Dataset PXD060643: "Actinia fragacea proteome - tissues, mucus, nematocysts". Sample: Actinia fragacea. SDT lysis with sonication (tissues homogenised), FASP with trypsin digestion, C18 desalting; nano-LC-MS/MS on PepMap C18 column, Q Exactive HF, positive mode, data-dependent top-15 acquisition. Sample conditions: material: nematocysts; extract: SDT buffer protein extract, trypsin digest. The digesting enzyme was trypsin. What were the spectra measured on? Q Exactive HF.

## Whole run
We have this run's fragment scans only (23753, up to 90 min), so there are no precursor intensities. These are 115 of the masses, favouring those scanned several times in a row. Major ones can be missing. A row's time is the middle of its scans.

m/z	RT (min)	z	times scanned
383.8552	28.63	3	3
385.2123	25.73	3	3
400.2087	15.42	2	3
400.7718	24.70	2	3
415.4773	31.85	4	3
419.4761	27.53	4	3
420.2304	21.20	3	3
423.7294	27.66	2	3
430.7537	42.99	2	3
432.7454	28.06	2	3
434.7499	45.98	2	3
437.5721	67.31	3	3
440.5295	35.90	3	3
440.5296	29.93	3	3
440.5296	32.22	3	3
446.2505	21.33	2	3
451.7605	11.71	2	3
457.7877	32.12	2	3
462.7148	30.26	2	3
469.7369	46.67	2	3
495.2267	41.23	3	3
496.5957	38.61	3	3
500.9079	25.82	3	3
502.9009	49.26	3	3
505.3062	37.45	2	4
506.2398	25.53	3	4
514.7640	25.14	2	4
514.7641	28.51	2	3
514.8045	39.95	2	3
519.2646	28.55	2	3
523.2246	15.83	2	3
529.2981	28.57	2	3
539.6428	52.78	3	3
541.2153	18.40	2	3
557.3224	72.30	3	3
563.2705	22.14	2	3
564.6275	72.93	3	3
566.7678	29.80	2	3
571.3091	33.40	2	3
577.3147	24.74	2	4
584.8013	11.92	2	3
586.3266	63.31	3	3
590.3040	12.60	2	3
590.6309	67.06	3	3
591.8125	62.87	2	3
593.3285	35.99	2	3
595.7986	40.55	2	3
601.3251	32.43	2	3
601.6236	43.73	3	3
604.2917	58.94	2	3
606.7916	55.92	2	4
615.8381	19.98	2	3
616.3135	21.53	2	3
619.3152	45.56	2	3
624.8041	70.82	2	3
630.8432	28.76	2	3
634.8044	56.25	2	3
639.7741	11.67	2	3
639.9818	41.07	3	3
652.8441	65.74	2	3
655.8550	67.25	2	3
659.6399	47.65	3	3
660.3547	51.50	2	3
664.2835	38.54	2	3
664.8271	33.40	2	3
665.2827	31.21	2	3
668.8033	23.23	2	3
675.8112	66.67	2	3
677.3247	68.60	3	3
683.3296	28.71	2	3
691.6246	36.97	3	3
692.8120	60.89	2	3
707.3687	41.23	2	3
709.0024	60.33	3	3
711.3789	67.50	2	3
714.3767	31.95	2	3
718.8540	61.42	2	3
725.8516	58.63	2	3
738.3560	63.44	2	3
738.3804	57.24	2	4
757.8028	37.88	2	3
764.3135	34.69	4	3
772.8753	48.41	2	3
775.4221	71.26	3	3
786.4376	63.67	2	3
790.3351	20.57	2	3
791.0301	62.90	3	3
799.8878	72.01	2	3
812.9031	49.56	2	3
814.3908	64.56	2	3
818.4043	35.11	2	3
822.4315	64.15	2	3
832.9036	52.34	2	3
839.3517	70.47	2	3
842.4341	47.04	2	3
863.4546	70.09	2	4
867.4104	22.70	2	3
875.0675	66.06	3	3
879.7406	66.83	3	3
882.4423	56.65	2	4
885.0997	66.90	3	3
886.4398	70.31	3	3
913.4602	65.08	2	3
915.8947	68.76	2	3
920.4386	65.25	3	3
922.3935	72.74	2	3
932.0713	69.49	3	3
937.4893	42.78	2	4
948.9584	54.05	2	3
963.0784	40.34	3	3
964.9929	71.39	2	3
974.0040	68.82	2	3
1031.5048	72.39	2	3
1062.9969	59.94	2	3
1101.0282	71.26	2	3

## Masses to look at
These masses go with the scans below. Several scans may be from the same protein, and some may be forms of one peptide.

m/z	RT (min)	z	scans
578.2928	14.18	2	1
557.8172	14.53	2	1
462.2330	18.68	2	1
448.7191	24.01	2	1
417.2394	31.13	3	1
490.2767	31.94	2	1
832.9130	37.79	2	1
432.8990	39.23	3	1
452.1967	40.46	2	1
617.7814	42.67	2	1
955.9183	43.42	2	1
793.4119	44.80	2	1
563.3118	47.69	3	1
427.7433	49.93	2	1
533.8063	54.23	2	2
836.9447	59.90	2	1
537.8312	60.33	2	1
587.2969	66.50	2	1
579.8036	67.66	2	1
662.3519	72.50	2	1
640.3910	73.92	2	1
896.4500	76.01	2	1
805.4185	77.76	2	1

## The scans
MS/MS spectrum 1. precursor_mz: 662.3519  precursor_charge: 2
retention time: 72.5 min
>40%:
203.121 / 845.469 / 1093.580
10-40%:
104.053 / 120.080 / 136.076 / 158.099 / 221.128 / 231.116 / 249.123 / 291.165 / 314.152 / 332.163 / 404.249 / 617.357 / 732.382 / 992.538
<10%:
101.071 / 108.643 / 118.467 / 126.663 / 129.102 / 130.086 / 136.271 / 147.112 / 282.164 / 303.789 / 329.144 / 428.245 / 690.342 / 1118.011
Best match: MVTFLDNVLSGK
Assignment confidence: high, 99%
Ion assignments:
147.11 → y1
291.17 → y3
404.25 → y4
617.36 → y6
732.38 → y7
845.47 → y8
992.54 → y9
1093.58 → y10
231.12 → b2
332.16 → b3
129.10 → y1-H2O
130.09 → y1-NH3
314.15 → b3-H2O
203.12 → a2
221.13 → internal-TF-CO
249.12 → internal-TF
329.14 → internal-DNV
104.05 → M immonium
120.08 → F immonium

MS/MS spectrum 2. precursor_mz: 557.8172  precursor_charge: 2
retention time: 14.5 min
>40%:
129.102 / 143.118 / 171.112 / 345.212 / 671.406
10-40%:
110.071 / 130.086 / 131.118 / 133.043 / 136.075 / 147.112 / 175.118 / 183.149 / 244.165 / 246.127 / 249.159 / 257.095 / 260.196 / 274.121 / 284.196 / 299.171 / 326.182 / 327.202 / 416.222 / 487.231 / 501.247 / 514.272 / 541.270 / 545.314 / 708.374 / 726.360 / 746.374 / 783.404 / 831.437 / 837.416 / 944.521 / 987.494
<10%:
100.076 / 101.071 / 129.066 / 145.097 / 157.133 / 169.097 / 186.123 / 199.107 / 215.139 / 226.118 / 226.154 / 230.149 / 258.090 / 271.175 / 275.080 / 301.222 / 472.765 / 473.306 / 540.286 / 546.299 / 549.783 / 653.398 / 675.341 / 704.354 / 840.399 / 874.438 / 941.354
Best match: AVLC[Carbamidomethyl]PTKPTK
Assignment confidence: high, 99%
Ion assignments:
147.11 → y1
345.21 → y3
473.31 → y4
671.41 → y6
831.44 → y7
416.22 → y7^2
944.52 → y8
472.77 → y8^2
171.11 → b2
284.20 → b3
129.10 → y1-H2O
130.09 → y1-NH3
230.15 → y2-H2O
327.20 → y3-H2O
653.40 → y6-H2O
143.12 → a2
199.11 → internal-PT
226.15 → internal-KP
246.13 → internal-LC[Carbamidomethyl]-CO
258.09 → internal-C[Carbamidomethyl]P
274.12 → internal-LC[Carbamidomethyl]
487.23 → internal-C[Carbamidomethyl]PTK
133.04 → C(cam) immonium

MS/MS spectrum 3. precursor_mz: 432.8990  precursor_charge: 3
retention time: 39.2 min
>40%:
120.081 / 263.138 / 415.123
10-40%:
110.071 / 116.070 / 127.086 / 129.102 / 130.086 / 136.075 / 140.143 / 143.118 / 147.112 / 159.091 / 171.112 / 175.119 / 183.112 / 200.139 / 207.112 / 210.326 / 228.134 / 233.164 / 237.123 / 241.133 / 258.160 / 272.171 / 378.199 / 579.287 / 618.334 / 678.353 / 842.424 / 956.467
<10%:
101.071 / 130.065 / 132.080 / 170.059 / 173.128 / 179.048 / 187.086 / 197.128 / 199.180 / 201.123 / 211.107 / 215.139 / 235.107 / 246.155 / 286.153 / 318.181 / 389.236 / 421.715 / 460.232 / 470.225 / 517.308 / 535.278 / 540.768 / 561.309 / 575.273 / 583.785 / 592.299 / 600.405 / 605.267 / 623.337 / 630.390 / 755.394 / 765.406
Best match: LNLNSHGWISR
Assignment confidence: high, 99%
Ion assignments:
175.12 → y1
561.31 → y4
618.33 → y5
755.39 → y6
378.20 → y6^2
842.42 → y7
421.72 → y7^2
956.47 → y8
535.28 → y9^2
592.30 → y10^2
228.13 → b2
470.23 → y8-NH3^2
583.79 → y10-NH3^2
211.11 → b2-NH3
200.14 → a2
110.07 → H immonium
159.09 → W immonium

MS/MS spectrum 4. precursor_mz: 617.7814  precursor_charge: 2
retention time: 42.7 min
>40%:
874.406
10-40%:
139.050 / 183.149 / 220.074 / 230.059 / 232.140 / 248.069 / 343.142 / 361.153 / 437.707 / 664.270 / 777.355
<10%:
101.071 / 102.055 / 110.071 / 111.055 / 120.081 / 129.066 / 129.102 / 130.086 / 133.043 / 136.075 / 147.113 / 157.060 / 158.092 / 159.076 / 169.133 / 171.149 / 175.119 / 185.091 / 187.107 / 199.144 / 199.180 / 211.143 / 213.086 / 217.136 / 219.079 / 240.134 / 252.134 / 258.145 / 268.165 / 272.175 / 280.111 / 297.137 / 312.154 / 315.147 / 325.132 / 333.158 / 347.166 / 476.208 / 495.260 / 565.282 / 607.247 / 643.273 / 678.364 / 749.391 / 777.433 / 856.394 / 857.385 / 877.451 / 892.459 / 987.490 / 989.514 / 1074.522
Best match: C[Carbamidomethyl]SLPLGMEDGR
Assignment confidence: high, 99%
Ion assignments:
175.12 → y1
232.14 → y2
347.17 → y3
476.21 → y4
607.25 → y5
664.27 → y6
777.36 → y7
874.41 → y8
437.71 → y8^2
987.49 → y9
1074.52 → y10
248.07 → b2
361.15 → b3
158.09 → y1-NH3
856.39 → y8-H2O
857.39 → y8-NH3
230.06 → b2-H2O
343.14 → b3-H2O
133.04 → a1
220.07 → a2
333.16 → a3
183.15 → internal-LP-CO
211.14 → internal-LP
268.17 → internal-PLG
643.27 → internal-PLGMED
102.06 → E immonium

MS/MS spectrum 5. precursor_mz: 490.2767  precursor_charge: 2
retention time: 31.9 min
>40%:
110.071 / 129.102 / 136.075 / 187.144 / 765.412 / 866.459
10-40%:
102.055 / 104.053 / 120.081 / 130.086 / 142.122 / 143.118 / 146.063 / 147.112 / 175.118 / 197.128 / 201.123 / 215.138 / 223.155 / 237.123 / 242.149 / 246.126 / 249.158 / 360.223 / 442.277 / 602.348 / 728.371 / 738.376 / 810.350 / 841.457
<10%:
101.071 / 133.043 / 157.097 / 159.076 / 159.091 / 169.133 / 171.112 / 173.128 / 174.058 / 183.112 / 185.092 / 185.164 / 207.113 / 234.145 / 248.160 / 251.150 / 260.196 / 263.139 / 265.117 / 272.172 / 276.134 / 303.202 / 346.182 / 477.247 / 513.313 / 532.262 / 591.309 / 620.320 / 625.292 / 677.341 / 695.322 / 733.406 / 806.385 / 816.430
Best match: ITYLEGGVK
Assignment confidence: high, 99%
Ion assignments:
147.11 → y1
303.20 → y3
360.22 → y4
602.35 → y6
765.41 → y7
866.46 → y8
215.14 → b2
129.10 → y1-H2O
130.09 → y1-NH3
197.13 → b2-H2O
187.14 → a2
157.10 → internal-GV
237.12 → internal-TY-CO
265.12 → internal-TY
102.06 → E immonium
136.08 → Y immonium

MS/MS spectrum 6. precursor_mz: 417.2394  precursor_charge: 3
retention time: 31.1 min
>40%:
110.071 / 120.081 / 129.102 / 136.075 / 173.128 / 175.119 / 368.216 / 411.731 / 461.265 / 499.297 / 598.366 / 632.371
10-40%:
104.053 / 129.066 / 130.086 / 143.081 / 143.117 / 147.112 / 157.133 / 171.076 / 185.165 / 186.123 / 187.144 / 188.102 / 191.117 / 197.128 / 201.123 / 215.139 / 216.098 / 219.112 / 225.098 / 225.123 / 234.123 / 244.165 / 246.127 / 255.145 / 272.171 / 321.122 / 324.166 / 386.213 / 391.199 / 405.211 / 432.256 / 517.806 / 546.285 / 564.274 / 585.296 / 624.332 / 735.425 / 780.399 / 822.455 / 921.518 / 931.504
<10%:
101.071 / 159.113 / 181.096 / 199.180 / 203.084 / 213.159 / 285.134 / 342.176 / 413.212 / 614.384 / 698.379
Best match: NTIVSHVLNPR
Assignment confidence: high, 99%
Ion assignments:
175.12 → y1
272.17 → y2
386.21 → y3
499.30 → y4
598.37 → y5
735.43 → y6
368.22 → y6^2
822.46 → y7
411.73 → y7^2
921.52 → y8
461.27 → y8^2
517.81 → y9^2
216.10 → b2
255.15 → y2-NH3
188.10 → a2
324.17 → internal-VSH
110.07 → H immonium

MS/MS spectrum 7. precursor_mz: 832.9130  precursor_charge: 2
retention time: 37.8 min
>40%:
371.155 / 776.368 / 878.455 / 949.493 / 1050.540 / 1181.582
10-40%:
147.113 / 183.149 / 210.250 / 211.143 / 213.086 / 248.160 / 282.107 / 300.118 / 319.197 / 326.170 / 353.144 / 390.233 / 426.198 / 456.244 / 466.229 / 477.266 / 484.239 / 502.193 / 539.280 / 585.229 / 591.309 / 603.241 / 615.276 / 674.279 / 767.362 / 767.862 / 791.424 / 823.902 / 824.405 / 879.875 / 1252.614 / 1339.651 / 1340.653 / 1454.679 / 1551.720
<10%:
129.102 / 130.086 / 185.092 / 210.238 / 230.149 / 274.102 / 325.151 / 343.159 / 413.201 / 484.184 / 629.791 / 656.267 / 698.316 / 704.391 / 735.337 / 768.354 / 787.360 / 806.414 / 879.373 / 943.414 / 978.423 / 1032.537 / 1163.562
Best match: IPDSAMTASSINSAATK
Assignment confidence: high, 99%
Ion assignments:
147.11 → y1
248.16 → y2
319.20 → y3
390.23 → y4
477.27 → y5
591.31 → y6
704.39 → y7
791.42 → y8
878.46 → y9
949.49 → y10
1050.54 → y11
1181.58 → y12
1252.61 → y13
1339.65 → y14
1454.68 → y15
1551.72 → y16
776.37 → y16^2
211.14 → b2
326.17 → b3
413.20 → b4
484.24 → b5
615.28 → b6
787.36 → b8
129.10 → y1-H2O
130.09 → y1-NH3
230.15 → y2-H2O
1032.54 → y11-H2O
1163.56 → y12-H2O
767.36 → y16-H2O^2
466.23 → b5-H2O
698.32 → b7-H2O
943.41 → b10-H2O
183.15 → a2
456.24 → a5
823.90 → precursor-H2O^2
185.09 → internal-PD-CO
213.09 → internal-PD
274.10 → internal-DSA
282.11 → internal-PDS-H2O
300.12 → internal-PDS
371.16 → internal-PDSA
502.19 → internal-PDSAM
603.24 → internal-PDSAMT
767.86 → y16-H2O^2 M+1
824.41 → precursor-H2O^2 M+1
1340.65 → y14 M+1

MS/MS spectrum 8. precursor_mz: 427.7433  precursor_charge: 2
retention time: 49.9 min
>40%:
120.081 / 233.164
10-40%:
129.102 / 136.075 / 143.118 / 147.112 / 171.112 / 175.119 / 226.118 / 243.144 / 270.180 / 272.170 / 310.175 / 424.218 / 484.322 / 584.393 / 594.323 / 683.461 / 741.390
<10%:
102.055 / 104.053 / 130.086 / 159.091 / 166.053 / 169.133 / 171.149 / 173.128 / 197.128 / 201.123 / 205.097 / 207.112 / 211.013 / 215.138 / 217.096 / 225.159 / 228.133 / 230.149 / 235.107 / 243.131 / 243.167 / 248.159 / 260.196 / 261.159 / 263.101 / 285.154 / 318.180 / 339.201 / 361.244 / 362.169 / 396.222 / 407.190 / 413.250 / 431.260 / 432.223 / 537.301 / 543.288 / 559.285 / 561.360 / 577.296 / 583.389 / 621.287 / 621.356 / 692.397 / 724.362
Best match: LFGLNKY
Assignment confidence: high, 99%
Ion assignments:
310.18 → y2
424.22 → y3
537.30 → y4
594.32 → y5
741.39 → y6
261.16 → b2
318.18 → b3
431.26 → b4
407.19 → y3-NH3
577.30 → y5-NH3
724.36 → y6-NH3
413.25 → b4-H2O
233.16 → a2
143.12 → internal-GL-CO
171.11 → internal-GL
205.10 → internal-FG
228.13 → internal-LN
243.14 → internal-NK
285.15 → internal-GLN
432.22 → internal-FGLN
120.08 → F immonium
136.08 → Y immonium

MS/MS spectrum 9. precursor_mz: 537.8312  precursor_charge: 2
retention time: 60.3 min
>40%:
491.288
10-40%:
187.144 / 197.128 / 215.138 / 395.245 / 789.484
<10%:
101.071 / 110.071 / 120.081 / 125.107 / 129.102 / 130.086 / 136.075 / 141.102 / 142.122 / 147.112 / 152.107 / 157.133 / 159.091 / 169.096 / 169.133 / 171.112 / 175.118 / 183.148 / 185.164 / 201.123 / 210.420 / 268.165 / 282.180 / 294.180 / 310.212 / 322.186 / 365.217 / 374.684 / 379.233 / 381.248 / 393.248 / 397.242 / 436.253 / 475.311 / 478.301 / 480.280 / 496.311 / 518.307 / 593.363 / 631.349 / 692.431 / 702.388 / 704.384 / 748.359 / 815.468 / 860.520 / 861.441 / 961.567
Best match: LTAPVISVFK
Assignment confidence: high, 99%
Ion assignments:
147.11 → y1
294.18 → y2
393.25 → y3
480.28 → y4
593.36 → y5
692.43 → y6
789.48 → y7
395.25 → y7^2
860.52 → y8
961.57 → y9
215.14 → b2
129.10 → y1-H2O
130.09 → y1-NH3
197.13 → b2-H2O
268.17 → b3-H2O
365.22 → b4-H2O
187.14 → a2
141.10 → internal-AP-CO
169.10 → internal-AP
201.12 → internal-IS
310.21 → internal-PVI
381.25 → internal-APVI
397.24 → internal-PVIS
496.31 → internal-PVISV
120.08 → F immonium

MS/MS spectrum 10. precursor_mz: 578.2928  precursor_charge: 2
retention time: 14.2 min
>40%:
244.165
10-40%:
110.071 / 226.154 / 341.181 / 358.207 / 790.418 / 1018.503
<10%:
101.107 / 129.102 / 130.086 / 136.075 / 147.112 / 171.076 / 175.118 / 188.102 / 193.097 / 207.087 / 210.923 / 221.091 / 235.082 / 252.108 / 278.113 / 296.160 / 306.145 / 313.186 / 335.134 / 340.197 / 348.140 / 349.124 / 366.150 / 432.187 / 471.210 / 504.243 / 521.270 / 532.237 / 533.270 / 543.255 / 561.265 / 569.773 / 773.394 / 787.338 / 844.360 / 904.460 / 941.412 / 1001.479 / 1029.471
Best match: HNNPNQYLR
Assignment confidence: fairly high, 90%
Ion assignments:
175.12 → y1
790.42 → y6
904.46 → y7
1018.50 → y8
252.11 → b2
366.15 → b3
773.39 → y6-NH3
1001.48 → y8-NH3
235.08 → b2-NH3
348.14 → b3-H2O
349.12 → b3-NH3
569.77 → precursor-NH3^2
110.07 → H immonium
136.08 → Y immonium

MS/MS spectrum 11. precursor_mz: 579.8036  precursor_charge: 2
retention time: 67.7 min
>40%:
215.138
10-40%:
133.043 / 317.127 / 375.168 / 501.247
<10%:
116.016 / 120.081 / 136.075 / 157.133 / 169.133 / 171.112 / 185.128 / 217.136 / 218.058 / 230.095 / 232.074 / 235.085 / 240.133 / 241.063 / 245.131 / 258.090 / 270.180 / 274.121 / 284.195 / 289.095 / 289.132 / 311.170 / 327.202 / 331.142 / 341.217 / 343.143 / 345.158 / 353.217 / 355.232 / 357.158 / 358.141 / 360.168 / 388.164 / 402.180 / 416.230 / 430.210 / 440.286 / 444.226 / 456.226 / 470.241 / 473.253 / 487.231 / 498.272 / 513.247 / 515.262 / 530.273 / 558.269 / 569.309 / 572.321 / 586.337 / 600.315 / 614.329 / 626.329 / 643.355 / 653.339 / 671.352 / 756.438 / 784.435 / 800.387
Best match: LAC[Carbamidomethyl]GVIGIC[Carbamidomethyl]PV
Assignment confidence: high, 99%
Ion assignments:
215.14 → y2
375.17 → y3
185.13 → b2
345.16 → b3
402.18 → b4
501.25 → b5
614.33 → b6
671.35 → b7
784.44 → b8
357.16 → y3-H2O
470.24 → y4-H2O
653.34 → b7-H2O
157.13 → a2
473.25 → a5
586.34 → a6
643.36 → a7
756.44 → a8
171.11 → internal-IG
218.06 → internal-C[Carbamidomethyl]G
230.10 → internal-C[Carbamidomethyl]P-CO
232.07 → internal-AC[Carbamidomethyl]
258.09 → internal-C[Carbamidomethyl]P
270.18 → internal-GVI
274.12 → internal-IC[Carbamidomethyl]
284.20 → internal-IGI
289.10 → internal-AC[Carbamidomethyl]G
317.13 → internal-C[Carbamidomethyl]GV
327.20 → internal-GVIG
331.14 → internal-GIC[Carbamidomethyl]
388.16 → internal-AC[Carbamidomethyl]GV
430.21 → internal-C[Carbamidomethyl]GVI
444.23 → internal-IGIC[Carbamidomethyl]
133.04 → C(cam) immonium

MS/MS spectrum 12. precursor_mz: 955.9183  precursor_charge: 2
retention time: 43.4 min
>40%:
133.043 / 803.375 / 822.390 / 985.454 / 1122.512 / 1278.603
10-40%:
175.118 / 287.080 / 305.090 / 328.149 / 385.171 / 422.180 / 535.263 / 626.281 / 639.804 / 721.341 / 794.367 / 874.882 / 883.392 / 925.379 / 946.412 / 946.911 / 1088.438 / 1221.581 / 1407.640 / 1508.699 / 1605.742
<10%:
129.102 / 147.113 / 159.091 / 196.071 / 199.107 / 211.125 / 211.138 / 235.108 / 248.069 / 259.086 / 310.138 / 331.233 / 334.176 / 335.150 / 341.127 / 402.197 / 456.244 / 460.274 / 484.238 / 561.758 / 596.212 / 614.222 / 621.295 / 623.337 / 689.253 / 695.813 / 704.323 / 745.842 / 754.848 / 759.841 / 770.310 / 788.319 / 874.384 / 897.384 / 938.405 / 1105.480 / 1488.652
Best match: not identified

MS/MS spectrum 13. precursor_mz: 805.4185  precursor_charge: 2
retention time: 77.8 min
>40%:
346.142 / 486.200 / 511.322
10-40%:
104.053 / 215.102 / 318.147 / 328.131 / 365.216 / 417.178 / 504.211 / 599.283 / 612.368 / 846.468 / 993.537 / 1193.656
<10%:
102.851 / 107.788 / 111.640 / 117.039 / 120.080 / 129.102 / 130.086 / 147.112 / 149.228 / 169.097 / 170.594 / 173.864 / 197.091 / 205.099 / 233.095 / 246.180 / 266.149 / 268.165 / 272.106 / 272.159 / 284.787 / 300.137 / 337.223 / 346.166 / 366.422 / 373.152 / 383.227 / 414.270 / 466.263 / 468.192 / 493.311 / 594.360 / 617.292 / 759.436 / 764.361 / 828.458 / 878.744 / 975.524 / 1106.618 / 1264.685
Best match: [Acetyl]-ATMASLFSFTPPAVK
Assignment confidence: high, 99%
Ion assignments:
147.11 → y1
246.18 → y2
414.27 → y4
511.32 → y5
612.37 → y6
759.44 → y7
846.47 → y8
993.54 → y9
1106.62 → y10
1193.66 → y11
1264.69 → y12
215.10 → b2
346.14 → b3
417.18 → b4
504.21 → b5
617.29 → b6
764.36 → b7
129.10 → y1-H2O
130.09 → y1-NH3
594.36 → y6-H2O
828.46 → y8-H2O
975.52 → y9-H2O
197.09 → b2-H2O
328.13 → b3-H2O
486.20 → b5-H2O
599.28 → b6-H2O
318.15 → a3
169.10 → internal-PA
205.10 → internal-TM-CO
233.10 → internal-TM
266.15 → internal-PPA
268.17 → internal-PAV
272.16 → internal-ASL
365.22 → internal-PPAV
104.05 → M immonium
120.08 → F immonium

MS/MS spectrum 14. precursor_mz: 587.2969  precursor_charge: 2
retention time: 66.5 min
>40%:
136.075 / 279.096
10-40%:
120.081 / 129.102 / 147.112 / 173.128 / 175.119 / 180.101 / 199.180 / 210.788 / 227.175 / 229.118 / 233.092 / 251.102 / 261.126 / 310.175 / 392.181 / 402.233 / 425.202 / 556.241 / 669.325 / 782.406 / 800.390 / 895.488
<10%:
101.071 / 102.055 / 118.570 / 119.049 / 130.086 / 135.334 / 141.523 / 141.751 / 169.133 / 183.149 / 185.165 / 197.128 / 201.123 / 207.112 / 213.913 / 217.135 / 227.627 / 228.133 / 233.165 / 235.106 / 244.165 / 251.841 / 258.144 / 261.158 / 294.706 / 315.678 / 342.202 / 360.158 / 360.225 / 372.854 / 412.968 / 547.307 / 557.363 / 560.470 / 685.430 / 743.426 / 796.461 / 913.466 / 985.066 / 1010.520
Best match: YDLLIMDYK
Assignment confidence: high, 99%
Ion assignments:
147.11 → y1
310.18 → y2
425.20 → y3
556.24 → y4
669.33 → y5
782.41 → y6
895.49 → y7
1010.52 → y8
279.10 → b2
392.18 → b3
129.10 → y1-H2O
130.09 → y1-NH3
251.10 → a2
199.18 → internal-LL-CO
201.12 → internal-DL-CO
227.18 → internal-LL
229.12 → internal-DL
342.20 → internal-DLL
360.16 → internal-IMD
136.08 → Y immonium

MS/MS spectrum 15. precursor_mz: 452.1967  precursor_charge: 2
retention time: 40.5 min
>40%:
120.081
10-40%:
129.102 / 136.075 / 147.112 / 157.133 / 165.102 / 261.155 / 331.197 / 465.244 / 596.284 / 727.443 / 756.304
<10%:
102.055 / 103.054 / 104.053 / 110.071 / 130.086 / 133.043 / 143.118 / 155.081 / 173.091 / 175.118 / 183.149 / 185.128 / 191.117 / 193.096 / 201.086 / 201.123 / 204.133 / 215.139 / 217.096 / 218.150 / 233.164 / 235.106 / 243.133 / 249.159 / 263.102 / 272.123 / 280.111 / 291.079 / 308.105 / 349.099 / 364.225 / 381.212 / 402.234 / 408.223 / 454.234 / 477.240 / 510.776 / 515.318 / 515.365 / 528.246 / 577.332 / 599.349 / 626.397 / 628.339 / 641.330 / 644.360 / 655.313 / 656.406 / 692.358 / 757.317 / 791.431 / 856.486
Best match: FC[Carbamidomethyl]MGFGGK
Assignment confidence: high, 99%
Ion assignments:
147.11 → y1
204.13 → y2
261.16 → y3
408.22 → y4
465.24 → y5
596.28 → y6
308.11 → b2
129.10 → y1-H2O
130.09 → y1-NH3
280.11 → a2
349.10 → internal-C[Carbamidomethyl]MG
104.05 → M immonium
120.08 → F immonium
133.04 → C(cam) immonium

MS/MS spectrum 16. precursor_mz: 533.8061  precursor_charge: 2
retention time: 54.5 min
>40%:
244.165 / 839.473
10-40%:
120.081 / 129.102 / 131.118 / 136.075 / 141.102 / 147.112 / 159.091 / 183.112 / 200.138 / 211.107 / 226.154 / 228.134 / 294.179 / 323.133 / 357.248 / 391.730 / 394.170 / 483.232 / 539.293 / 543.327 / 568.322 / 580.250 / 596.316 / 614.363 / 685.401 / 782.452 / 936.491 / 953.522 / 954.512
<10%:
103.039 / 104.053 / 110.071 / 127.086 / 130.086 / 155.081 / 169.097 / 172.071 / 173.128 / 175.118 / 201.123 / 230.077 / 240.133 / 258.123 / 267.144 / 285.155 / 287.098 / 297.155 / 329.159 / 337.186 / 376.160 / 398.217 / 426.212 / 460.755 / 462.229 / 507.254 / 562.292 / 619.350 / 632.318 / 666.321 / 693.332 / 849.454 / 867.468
Best match: LNGPAAWLPK
Assignment confidence: high, 99%
Ion assignments:
147.11 → y1
244.17 → y2
357.25 → y3
543.33 → y4
614.36 → y5
685.40 → y6
782.45 → y7
391.73 → y7^2
839.47 → y8
953.52 → y9
228.13 → b2
285.16 → b3
129.10 → y1-H2O
130.09 → y1-NH3
226.15 → y2-H2O
936.49 → y9-NH3
211.11 → b2-NH3
267.14 → b3-H2O
507.25 → b6-NH3
693.33 → b7-NH3
200.14 → a2
127.09 → internal-GP-CO
141.10 → internal-PA-CO
155.08 → internal-GP
169.10 → internal-PA
172.07 → internal-NG
240.13 → internal-PAA
258.12 → internal-AW
297.16 → internal-GPAA
329.16 → internal-AAW
426.21 → internal-PAAW
539.29 → internal-PAAWL
159.09 → W immonium

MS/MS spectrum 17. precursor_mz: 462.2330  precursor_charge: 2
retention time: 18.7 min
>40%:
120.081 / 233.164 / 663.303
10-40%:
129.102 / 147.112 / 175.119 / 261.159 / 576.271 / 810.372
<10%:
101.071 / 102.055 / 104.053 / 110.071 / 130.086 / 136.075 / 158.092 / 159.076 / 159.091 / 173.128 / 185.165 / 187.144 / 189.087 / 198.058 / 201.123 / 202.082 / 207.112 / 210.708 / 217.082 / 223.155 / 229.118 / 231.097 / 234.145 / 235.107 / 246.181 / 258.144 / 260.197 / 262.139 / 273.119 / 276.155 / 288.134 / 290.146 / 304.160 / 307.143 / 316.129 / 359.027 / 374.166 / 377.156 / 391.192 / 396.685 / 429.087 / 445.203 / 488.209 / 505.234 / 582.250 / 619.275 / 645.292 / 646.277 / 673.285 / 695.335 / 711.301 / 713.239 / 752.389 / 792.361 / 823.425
Best match: IFSANTDR
Assignment confidence: high, 99%
Ion assignments:
175.12 → y1
290.15 → y2
391.19 → y3
505.23 → y4
576.27 → y5
663.30 → y6
810.37 → y7
261.16 → b2
158.09 → y1-NH3
273.12 → y2-NH3
374.17 → y3-NH3
488.21 → y4-NH3
645.29 → y6-H2O
646.28 → y6-NH3
792.36 → y7-H2O
396.69 → y7-H2O^2
233.16 → a2
159.08 → internal-SA
189.09 → internal-TD-CO
207.11 → internal-FS-CO
217.08 → internal-TD
235.11 → internal-FS
120.08 → F immonium

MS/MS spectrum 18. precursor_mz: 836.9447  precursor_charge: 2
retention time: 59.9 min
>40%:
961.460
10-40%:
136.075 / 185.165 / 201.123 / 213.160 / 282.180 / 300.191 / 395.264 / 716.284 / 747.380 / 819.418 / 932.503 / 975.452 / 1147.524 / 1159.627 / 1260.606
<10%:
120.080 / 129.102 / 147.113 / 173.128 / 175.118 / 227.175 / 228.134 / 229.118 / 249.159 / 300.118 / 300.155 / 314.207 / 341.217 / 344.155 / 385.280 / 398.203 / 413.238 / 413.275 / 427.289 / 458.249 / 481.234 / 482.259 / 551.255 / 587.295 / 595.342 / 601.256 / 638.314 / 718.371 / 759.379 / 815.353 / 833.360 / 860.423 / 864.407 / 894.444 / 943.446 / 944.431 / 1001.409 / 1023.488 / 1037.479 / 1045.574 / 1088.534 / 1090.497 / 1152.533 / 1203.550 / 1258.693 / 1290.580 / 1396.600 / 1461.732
Best match: none found

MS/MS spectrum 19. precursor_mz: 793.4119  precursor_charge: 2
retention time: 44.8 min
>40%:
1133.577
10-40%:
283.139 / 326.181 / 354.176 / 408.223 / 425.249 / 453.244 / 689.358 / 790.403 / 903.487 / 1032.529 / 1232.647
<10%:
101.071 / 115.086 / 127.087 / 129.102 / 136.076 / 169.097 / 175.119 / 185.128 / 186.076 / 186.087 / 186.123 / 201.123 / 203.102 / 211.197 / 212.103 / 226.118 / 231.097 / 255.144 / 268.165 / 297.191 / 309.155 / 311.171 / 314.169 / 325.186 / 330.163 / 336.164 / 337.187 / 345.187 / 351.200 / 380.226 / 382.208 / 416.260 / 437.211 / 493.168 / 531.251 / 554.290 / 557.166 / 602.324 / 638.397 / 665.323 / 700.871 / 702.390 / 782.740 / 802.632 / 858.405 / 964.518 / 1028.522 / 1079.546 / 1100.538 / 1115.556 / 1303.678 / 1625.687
Best match: AGGPAVTELTSGEQLR
Assignment confidence: high, 99%
Ion assignments:
175.12 → y1
416.26 → y3
602.32 → y5
689.36 → y6
790.40 → y7
903.49 → y8
1032.53 → y9
1133.58 → y10
1232.65 → y11
1303.68 → y12
700.87 → y13^2
186.09 → b3
283.14 → b4
354.18 → b5
453.24 → b6
554.29 → b7
336.16 → b5-H2O
665.32 → b8-H2O
101.07 → a2
255.14 → a4
326.18 → a5
425.25 → a6
169.10 → internal-PA
201.12 → internal-VT
203.10 → internal-TE-CO
212.10 → internal-GGP
226.12 → internal-GPA
231.10 → internal-TE
268.17 → internal-PAV
325.19 → internal-GPAV
330.16 → internal-VTE

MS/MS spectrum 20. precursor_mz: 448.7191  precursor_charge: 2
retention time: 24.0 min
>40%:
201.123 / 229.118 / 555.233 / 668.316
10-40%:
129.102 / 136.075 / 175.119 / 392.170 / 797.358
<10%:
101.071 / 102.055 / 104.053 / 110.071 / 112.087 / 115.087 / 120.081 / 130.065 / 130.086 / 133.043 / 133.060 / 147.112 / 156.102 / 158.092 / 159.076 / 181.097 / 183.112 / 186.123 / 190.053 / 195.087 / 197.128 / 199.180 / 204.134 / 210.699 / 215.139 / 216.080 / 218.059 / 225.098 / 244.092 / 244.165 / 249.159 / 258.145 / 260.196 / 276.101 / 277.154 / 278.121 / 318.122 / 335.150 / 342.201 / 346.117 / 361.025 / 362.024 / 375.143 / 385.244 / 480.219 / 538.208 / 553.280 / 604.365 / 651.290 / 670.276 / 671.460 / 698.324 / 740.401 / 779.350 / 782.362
Best match: VELYGC[Carbamidomethyl]R
Assignment confidence: high, 99%
Ion assignments:
175.12 → y1
335.15 → y2
392.17 → y3
555.23 → y4
278.12 → y4^2
668.32 → y5
797.36 → y6
229.12 → b2
342.20 → b3
158.09 → y1-NH3
318.12 → y2-NH3
375.14 → y3-NH3
538.21 → y4-NH3
651.29 → y5-NH3
779.35 → y6-H2O
201.12 → a2
218.06 → internal-GC[Carbamidomethyl]
249.16 → internal-LY-CO
277.15 → internal-LY
102.06 → E immonium
112.09 → R-NH3 immonium
133.04 → C(cam) immonium
136.08 → Y immonium

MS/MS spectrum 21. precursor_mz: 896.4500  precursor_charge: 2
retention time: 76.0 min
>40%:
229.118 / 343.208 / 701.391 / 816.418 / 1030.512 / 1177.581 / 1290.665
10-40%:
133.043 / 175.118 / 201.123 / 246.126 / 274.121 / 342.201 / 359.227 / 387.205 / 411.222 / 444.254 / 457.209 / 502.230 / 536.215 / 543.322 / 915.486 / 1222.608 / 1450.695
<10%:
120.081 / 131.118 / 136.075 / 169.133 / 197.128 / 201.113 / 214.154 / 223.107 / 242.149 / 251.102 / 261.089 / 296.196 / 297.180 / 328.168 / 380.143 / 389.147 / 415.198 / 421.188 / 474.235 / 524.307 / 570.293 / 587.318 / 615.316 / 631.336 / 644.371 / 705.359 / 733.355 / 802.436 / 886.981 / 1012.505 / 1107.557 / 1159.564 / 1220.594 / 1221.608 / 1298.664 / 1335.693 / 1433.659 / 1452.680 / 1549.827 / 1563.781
Best match: DILC[Carbamidomethyl]LFDVDGTVTPAR
Assignment confidence: high, 99%
Ion assignments:
175.12 → y1
343.21 → y3
444.25 → y4
543.32 → y5
644.37 → y6
701.39 → y7
816.42 → y8
915.49 → y9
1030.51 → y10
1177.58 → y11
1290.67 → y12
1450.70 → y13
1563.78 → y14
229.12 → b2
342.20 → b3
502.23 → b4
615.32 → b5
1012.51 → y10-H2O
1159.56 → y11-H2O
1433.66 → y13-NH3
201.12 → a2
474.24 → a4
587.32 → a5
246.13 → internal-LC[Carbamidomethyl]-CO
274.12 → internal-LC[Carbamidomethyl]
387.21 → internal-ILC[Carbamidomethyl]
421.19 → internal-C[Carbamidomethyl]LF
536.22 → internal-C[Carbamidomethyl]LFD
120.08 → F immonium
133.04 → C(cam) immonium

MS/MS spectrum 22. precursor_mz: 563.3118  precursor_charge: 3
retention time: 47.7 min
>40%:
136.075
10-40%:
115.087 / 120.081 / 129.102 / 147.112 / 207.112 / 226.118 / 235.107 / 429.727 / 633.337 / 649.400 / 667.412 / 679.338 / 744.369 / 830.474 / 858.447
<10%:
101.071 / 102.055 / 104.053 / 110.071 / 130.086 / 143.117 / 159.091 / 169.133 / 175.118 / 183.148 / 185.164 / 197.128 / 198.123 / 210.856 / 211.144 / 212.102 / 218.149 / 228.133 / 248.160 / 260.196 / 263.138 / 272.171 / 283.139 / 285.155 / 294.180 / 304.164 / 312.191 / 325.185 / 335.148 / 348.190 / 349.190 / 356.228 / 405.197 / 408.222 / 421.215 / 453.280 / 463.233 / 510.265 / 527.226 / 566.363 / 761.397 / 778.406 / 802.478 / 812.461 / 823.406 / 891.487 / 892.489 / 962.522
Best match: KLNPLTYPQGLNMAK
Assignment confidence: high, 99%
Ion assignments:
147.11 → y1
218.15 → y2
349.19 → y3
463.23 → y4
633.34 → y6
761.40 → y7
858.45 → y8
429.73 → y8^2
356.23 → b3
453.28 → b4
566.36 → b5
667.41 → b6
830.47 → b7
129.10 → y1-H2O
130.09 → y1-NH3
744.37 → y7-NH3
421.22 → y8-NH3^2
649.40 → b6-H2O
812.46 → b7-H2O
802.48 → a7
183.15 → internal-PL-CO
198.12 → internal-PQ-CO
211.14 → internal-PL
212.10 → internal-NP
226.12 → internal-PQ
228.13 → internal-LN
283.14 → internal-PQG
285.16 → internal-GLN
294.18 → internal-PLT-H2O
312.19 → internal-PLT
325.19 → internal-LNP
510.27 → internal-PQGLN
101.07 → Q immonium
104.05 → M immonium
136.08 → Y immonium

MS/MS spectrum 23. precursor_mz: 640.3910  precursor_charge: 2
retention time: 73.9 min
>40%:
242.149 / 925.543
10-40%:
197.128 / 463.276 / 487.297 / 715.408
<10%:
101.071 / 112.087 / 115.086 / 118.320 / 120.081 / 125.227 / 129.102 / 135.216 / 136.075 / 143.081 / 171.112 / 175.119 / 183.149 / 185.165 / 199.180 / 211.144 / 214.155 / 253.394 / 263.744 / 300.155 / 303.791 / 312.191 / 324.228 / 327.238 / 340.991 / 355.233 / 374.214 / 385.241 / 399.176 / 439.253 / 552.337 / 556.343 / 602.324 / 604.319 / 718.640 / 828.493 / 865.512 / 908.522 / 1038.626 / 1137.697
Best match: AAVIPLLDLAQR
Assignment confidence: high, 99%
Ion assignments:
175.12 → y1
374.21 → y3
487.30 → y4
602.32 → y5
715.41 → y6
828.49 → y7
925.54 → y8
463.28 → y8^2
1038.63 → y9
1137.70 → y10
143.08 → b2
242.15 → b3
355.23 → b4
908.52 → y8-NH3
115.09 → a2
214.16 → a3
327.24 → a4
171.11 → internal-AV
183.15 → internal-IP-CO
211.14 → internal-IP
300.16 → internal-DLA
324.23 → internal-IPL
439.25 → internal-PLLD
552.34 → internal-PLLDL
101.07 → Q immonium
112.09 → R-NH3 immonium

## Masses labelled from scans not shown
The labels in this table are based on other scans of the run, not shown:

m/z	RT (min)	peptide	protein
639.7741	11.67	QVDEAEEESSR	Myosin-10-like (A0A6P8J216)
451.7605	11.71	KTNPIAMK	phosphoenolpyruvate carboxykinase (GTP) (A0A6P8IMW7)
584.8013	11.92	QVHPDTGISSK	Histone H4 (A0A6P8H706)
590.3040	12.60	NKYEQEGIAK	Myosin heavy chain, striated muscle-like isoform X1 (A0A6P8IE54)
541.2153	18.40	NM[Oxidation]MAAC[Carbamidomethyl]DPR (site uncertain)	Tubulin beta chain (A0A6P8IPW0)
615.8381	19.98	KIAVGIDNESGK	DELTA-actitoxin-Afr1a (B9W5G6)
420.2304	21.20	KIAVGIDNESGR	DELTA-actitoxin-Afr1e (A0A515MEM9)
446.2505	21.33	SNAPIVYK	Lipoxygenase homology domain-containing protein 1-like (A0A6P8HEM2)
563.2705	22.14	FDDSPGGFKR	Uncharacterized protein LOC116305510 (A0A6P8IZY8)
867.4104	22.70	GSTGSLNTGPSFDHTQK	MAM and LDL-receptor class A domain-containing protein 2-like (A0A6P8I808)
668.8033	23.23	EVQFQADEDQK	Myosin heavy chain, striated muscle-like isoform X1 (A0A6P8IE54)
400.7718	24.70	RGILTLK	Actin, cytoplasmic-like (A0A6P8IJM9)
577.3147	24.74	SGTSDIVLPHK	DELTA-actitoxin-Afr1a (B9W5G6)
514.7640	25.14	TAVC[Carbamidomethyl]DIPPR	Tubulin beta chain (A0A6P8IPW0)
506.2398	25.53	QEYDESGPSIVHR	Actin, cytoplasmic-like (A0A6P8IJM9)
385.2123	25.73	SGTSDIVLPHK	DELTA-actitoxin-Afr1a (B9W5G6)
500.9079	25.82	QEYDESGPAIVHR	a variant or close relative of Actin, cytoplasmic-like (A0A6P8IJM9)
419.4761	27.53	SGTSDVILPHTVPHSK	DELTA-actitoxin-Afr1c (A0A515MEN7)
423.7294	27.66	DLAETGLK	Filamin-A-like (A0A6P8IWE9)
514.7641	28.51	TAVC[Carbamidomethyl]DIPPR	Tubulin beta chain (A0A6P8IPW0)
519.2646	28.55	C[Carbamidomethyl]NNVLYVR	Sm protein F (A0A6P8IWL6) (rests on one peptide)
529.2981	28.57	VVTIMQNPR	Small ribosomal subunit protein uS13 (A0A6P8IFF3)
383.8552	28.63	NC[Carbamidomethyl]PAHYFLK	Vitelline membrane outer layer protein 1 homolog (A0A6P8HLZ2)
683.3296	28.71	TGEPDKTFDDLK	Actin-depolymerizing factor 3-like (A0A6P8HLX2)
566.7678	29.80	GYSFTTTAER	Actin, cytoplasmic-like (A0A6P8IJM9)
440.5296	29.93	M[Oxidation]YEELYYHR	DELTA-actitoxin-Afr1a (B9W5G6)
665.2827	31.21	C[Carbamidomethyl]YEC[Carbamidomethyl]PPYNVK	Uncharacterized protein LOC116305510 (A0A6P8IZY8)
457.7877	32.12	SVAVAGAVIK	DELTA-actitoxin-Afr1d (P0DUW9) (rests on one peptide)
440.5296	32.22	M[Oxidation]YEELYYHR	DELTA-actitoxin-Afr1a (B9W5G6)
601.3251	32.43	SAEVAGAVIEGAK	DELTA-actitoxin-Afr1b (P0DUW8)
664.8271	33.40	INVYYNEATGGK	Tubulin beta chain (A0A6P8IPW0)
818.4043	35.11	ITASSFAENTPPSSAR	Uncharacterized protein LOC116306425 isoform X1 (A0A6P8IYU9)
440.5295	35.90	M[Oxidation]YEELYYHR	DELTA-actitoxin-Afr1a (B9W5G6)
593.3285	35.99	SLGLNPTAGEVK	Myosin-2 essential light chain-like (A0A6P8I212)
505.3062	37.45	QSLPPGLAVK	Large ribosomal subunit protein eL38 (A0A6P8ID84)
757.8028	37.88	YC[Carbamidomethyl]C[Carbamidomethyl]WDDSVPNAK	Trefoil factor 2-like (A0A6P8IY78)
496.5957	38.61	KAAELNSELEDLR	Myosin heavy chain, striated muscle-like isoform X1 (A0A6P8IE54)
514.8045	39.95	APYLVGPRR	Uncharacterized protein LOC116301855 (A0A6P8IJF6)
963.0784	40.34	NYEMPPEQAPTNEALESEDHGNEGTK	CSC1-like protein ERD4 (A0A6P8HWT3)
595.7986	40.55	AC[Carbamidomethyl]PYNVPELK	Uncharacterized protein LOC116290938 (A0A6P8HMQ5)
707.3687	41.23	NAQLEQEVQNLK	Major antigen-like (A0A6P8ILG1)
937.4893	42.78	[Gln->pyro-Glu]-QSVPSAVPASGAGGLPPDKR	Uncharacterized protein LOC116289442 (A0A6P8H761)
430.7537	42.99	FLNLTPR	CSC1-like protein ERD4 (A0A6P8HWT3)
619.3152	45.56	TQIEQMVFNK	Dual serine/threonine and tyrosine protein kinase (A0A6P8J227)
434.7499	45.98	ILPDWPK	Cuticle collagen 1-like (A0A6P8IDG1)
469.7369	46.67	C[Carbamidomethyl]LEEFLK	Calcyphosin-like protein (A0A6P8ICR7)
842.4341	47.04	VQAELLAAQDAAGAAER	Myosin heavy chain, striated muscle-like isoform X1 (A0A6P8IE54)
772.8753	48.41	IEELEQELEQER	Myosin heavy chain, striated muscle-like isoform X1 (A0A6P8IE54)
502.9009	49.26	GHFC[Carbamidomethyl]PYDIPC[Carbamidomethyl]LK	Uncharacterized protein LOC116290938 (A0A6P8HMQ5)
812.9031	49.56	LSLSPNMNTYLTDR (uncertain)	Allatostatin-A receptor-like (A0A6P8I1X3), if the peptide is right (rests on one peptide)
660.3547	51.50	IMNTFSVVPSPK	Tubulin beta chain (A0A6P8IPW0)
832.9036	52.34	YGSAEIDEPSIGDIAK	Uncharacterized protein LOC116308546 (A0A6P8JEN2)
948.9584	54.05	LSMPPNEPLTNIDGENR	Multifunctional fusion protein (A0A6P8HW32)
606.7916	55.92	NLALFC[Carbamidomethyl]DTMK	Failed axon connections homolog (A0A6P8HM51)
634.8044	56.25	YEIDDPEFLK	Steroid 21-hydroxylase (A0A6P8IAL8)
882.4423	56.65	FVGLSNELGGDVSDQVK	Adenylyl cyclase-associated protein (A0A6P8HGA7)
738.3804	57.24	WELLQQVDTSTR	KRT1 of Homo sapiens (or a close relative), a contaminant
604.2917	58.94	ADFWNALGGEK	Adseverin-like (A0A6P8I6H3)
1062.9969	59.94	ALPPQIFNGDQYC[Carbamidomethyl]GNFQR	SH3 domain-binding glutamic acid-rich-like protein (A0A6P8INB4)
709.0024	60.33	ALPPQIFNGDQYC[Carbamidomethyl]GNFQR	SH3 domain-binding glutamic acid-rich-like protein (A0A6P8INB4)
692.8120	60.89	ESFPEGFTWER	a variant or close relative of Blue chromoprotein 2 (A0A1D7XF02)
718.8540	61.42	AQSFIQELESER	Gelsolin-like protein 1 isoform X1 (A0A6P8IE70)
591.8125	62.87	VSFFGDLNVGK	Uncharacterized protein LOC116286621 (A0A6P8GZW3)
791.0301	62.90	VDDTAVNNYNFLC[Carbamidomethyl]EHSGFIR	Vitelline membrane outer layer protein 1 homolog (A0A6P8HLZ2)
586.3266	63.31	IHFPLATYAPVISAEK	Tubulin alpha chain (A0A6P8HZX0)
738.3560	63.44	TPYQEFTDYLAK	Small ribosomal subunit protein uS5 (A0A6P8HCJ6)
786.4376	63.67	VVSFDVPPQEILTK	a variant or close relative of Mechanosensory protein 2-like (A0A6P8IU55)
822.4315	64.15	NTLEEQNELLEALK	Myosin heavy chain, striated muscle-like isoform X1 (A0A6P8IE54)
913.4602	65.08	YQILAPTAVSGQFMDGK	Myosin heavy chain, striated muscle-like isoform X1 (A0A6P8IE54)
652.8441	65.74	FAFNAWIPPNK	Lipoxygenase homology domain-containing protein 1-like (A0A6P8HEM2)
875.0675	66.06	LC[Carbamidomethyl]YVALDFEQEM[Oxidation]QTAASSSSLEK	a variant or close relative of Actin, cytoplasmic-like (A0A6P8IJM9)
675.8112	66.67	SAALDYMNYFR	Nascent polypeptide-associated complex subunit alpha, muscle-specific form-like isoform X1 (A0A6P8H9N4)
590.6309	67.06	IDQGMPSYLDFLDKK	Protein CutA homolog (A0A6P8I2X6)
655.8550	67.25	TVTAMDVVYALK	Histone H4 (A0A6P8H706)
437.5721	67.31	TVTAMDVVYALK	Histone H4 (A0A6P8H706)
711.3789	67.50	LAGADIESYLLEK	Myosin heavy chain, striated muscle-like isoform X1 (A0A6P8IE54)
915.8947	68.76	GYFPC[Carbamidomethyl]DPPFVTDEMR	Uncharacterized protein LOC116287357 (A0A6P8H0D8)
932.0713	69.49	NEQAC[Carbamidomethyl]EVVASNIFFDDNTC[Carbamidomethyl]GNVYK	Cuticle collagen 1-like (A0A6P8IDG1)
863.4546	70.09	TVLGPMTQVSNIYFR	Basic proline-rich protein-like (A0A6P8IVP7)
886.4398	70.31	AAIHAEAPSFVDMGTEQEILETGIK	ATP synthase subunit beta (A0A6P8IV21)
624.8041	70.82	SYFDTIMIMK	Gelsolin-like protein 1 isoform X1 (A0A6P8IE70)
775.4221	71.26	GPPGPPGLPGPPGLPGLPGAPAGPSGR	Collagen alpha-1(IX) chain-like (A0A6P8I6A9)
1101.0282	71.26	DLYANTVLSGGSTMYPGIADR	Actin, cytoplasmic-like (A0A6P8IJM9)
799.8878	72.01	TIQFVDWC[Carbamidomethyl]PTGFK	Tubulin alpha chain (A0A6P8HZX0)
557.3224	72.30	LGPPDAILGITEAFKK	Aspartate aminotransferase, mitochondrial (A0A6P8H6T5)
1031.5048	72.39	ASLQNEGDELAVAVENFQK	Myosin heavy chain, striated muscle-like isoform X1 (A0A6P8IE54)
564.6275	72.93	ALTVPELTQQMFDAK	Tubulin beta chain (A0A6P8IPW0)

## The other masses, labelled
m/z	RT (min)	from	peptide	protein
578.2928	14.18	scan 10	HNNPNQYLR	Venom prothrombin activator oscutarin-C non-catalytic subunit-like isoform X1 (A0A6P8IHY9)
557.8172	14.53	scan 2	AVLC[Carbamidomethyl]PTKPTK	Ras-related C3 botulinum toxin substrate 1 (A0A6P8IPL5)
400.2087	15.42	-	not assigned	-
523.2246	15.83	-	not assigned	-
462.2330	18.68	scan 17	IFSANTDR	Venom prothrombin activator oscutarin-C non-catalytic subunit-like isoform X1 (A0A6P8IHY9)
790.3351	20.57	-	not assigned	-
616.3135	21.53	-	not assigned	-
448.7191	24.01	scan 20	VELYGC[Carbamidomethyl]R	Venom prothrombin activator oscutarin-C non-catalytic subunit-like isoform X1 (A0A6P8IHY9)
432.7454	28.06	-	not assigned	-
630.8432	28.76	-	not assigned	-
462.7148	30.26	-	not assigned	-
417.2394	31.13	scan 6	NTIVSHVLNPR	Venom prothrombin activator oscutarin-C non-catalytic subunit-like isoform X1 (A0A6P8IHY9)
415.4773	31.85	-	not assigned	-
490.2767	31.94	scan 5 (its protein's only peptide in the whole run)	ITYLEGGVK	Gelsolin-like protein 1 (A0A6P8I8X3) (rests on one peptide)
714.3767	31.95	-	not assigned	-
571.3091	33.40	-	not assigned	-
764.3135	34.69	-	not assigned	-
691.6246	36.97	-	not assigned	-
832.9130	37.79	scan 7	IPDSAMTASSINSAATK	Venom prothrombin activator oscutarin-C non-catalytic subunit-like isoform X1 (A0A6P8IHY9)
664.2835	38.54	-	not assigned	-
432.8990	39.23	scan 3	LNLNSHGWISR	Venom prothrombin activator oscutarin-C non-catalytic subunit-like isoform X1 (A0A6P8IHY9)
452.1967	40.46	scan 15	FC[Carbamidomethyl]MGFGGK	Ribokinase (A0A6P8HC99)
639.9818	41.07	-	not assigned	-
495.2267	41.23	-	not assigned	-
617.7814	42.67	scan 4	C[Carbamidomethyl]SLPLGMEDGR	Venom prothrombin activator oscutarin-C non-catalytic subunit-like isoform X1 (A0A6P8IHY9)
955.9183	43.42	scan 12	not assigned	-
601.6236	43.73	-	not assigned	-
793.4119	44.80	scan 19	AGGPAVTELTSGEQLR	Protein disulfide-isomerase TMX3-like (A0A6P8I095)
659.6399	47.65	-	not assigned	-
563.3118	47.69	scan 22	KLNPLTYPQGLNMAK	Ras-related C3 botulinum toxin substrate 1 (A0A6P8IPL5)
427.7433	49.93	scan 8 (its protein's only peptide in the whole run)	LFGLNKY	ORM1-like protein 3 (A0A6P8IZR8) (rests on one peptide)
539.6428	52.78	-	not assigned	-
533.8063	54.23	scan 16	LNGPAAWLPK	Venom prothrombin activator oscutarin-C non-catalytic subunit-like isoform X1 (A0A6P8IHY9)
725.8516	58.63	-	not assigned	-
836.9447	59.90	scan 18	not assigned	-
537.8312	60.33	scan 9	LTAPVISVFK	Protein disulfide-isomerase TMX3-like (A0A6P8I095)
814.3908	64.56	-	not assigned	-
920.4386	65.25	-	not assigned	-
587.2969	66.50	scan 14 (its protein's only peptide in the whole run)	YDLLIMDYK	Poly [ADP-ribose] polymerase (A0A6P8IGL5) (rests on one peptide)
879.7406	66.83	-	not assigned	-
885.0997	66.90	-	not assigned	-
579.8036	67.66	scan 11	LAC[Carbamidomethyl]GVIGIC[Carbamidomethyl]PV	Superoxide dismutase [Cu-Zn] (A0A6P8IYQ1)
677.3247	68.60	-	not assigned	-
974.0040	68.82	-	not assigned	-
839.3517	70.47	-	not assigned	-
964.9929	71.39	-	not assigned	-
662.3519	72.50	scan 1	MVTFLDNVLSGK	Protein disulfide-isomerase TMX3-like (A0A6P8I095)
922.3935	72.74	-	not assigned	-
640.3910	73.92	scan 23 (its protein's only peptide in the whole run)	AAVIPLLDLAQR	NADH dehydrogenase [ubiquinone] flavoprotein 2, mitochondrial-like (A0A6P8HZ06) (rests on one peptide)
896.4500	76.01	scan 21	DILC[Carbamidomethyl]LFDVDGTVTPAR	Phosphomannomutase (A0A6P8HNG2)
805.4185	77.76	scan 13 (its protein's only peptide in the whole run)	[Acetyl]-ATMASLFSFTPPAVK	Mothers against decapentaplegic homolog (A0A6P8H6E8) (rests on one peptide)

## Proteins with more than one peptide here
- Scans 1, 9 and 19: 3 peptides of Protein disulfide-isomerase TMX3-like (LOC116297846, A0A6P8I095, Actinia tenebrosa). These scans cover residues 127-142, 195-204 and 340-351 of its 455 residues.
- Scans 2 and 22: 2 peptides of Ras-related C3 botulinum toxin substrate 1 (LOC116303415, A0A6P8IPL5, Actinia tenebrosa). These scans cover residues 133-147 and 175-184 of its 193 residues.
- Scans 3, 4, 6, 7, 10, 16, 17 and 20: 8 peptides of Venom prothrombin activator oscutarin-C non-catalytic subunit-like isoform X1 (LOC116301397, A0A6P8IHY9, Actinia tenebrosa). These scans cover residues 109-119, 216-223, 255-261, 277-293, 299-318, 375-385 and 450-459 of its 542 residues.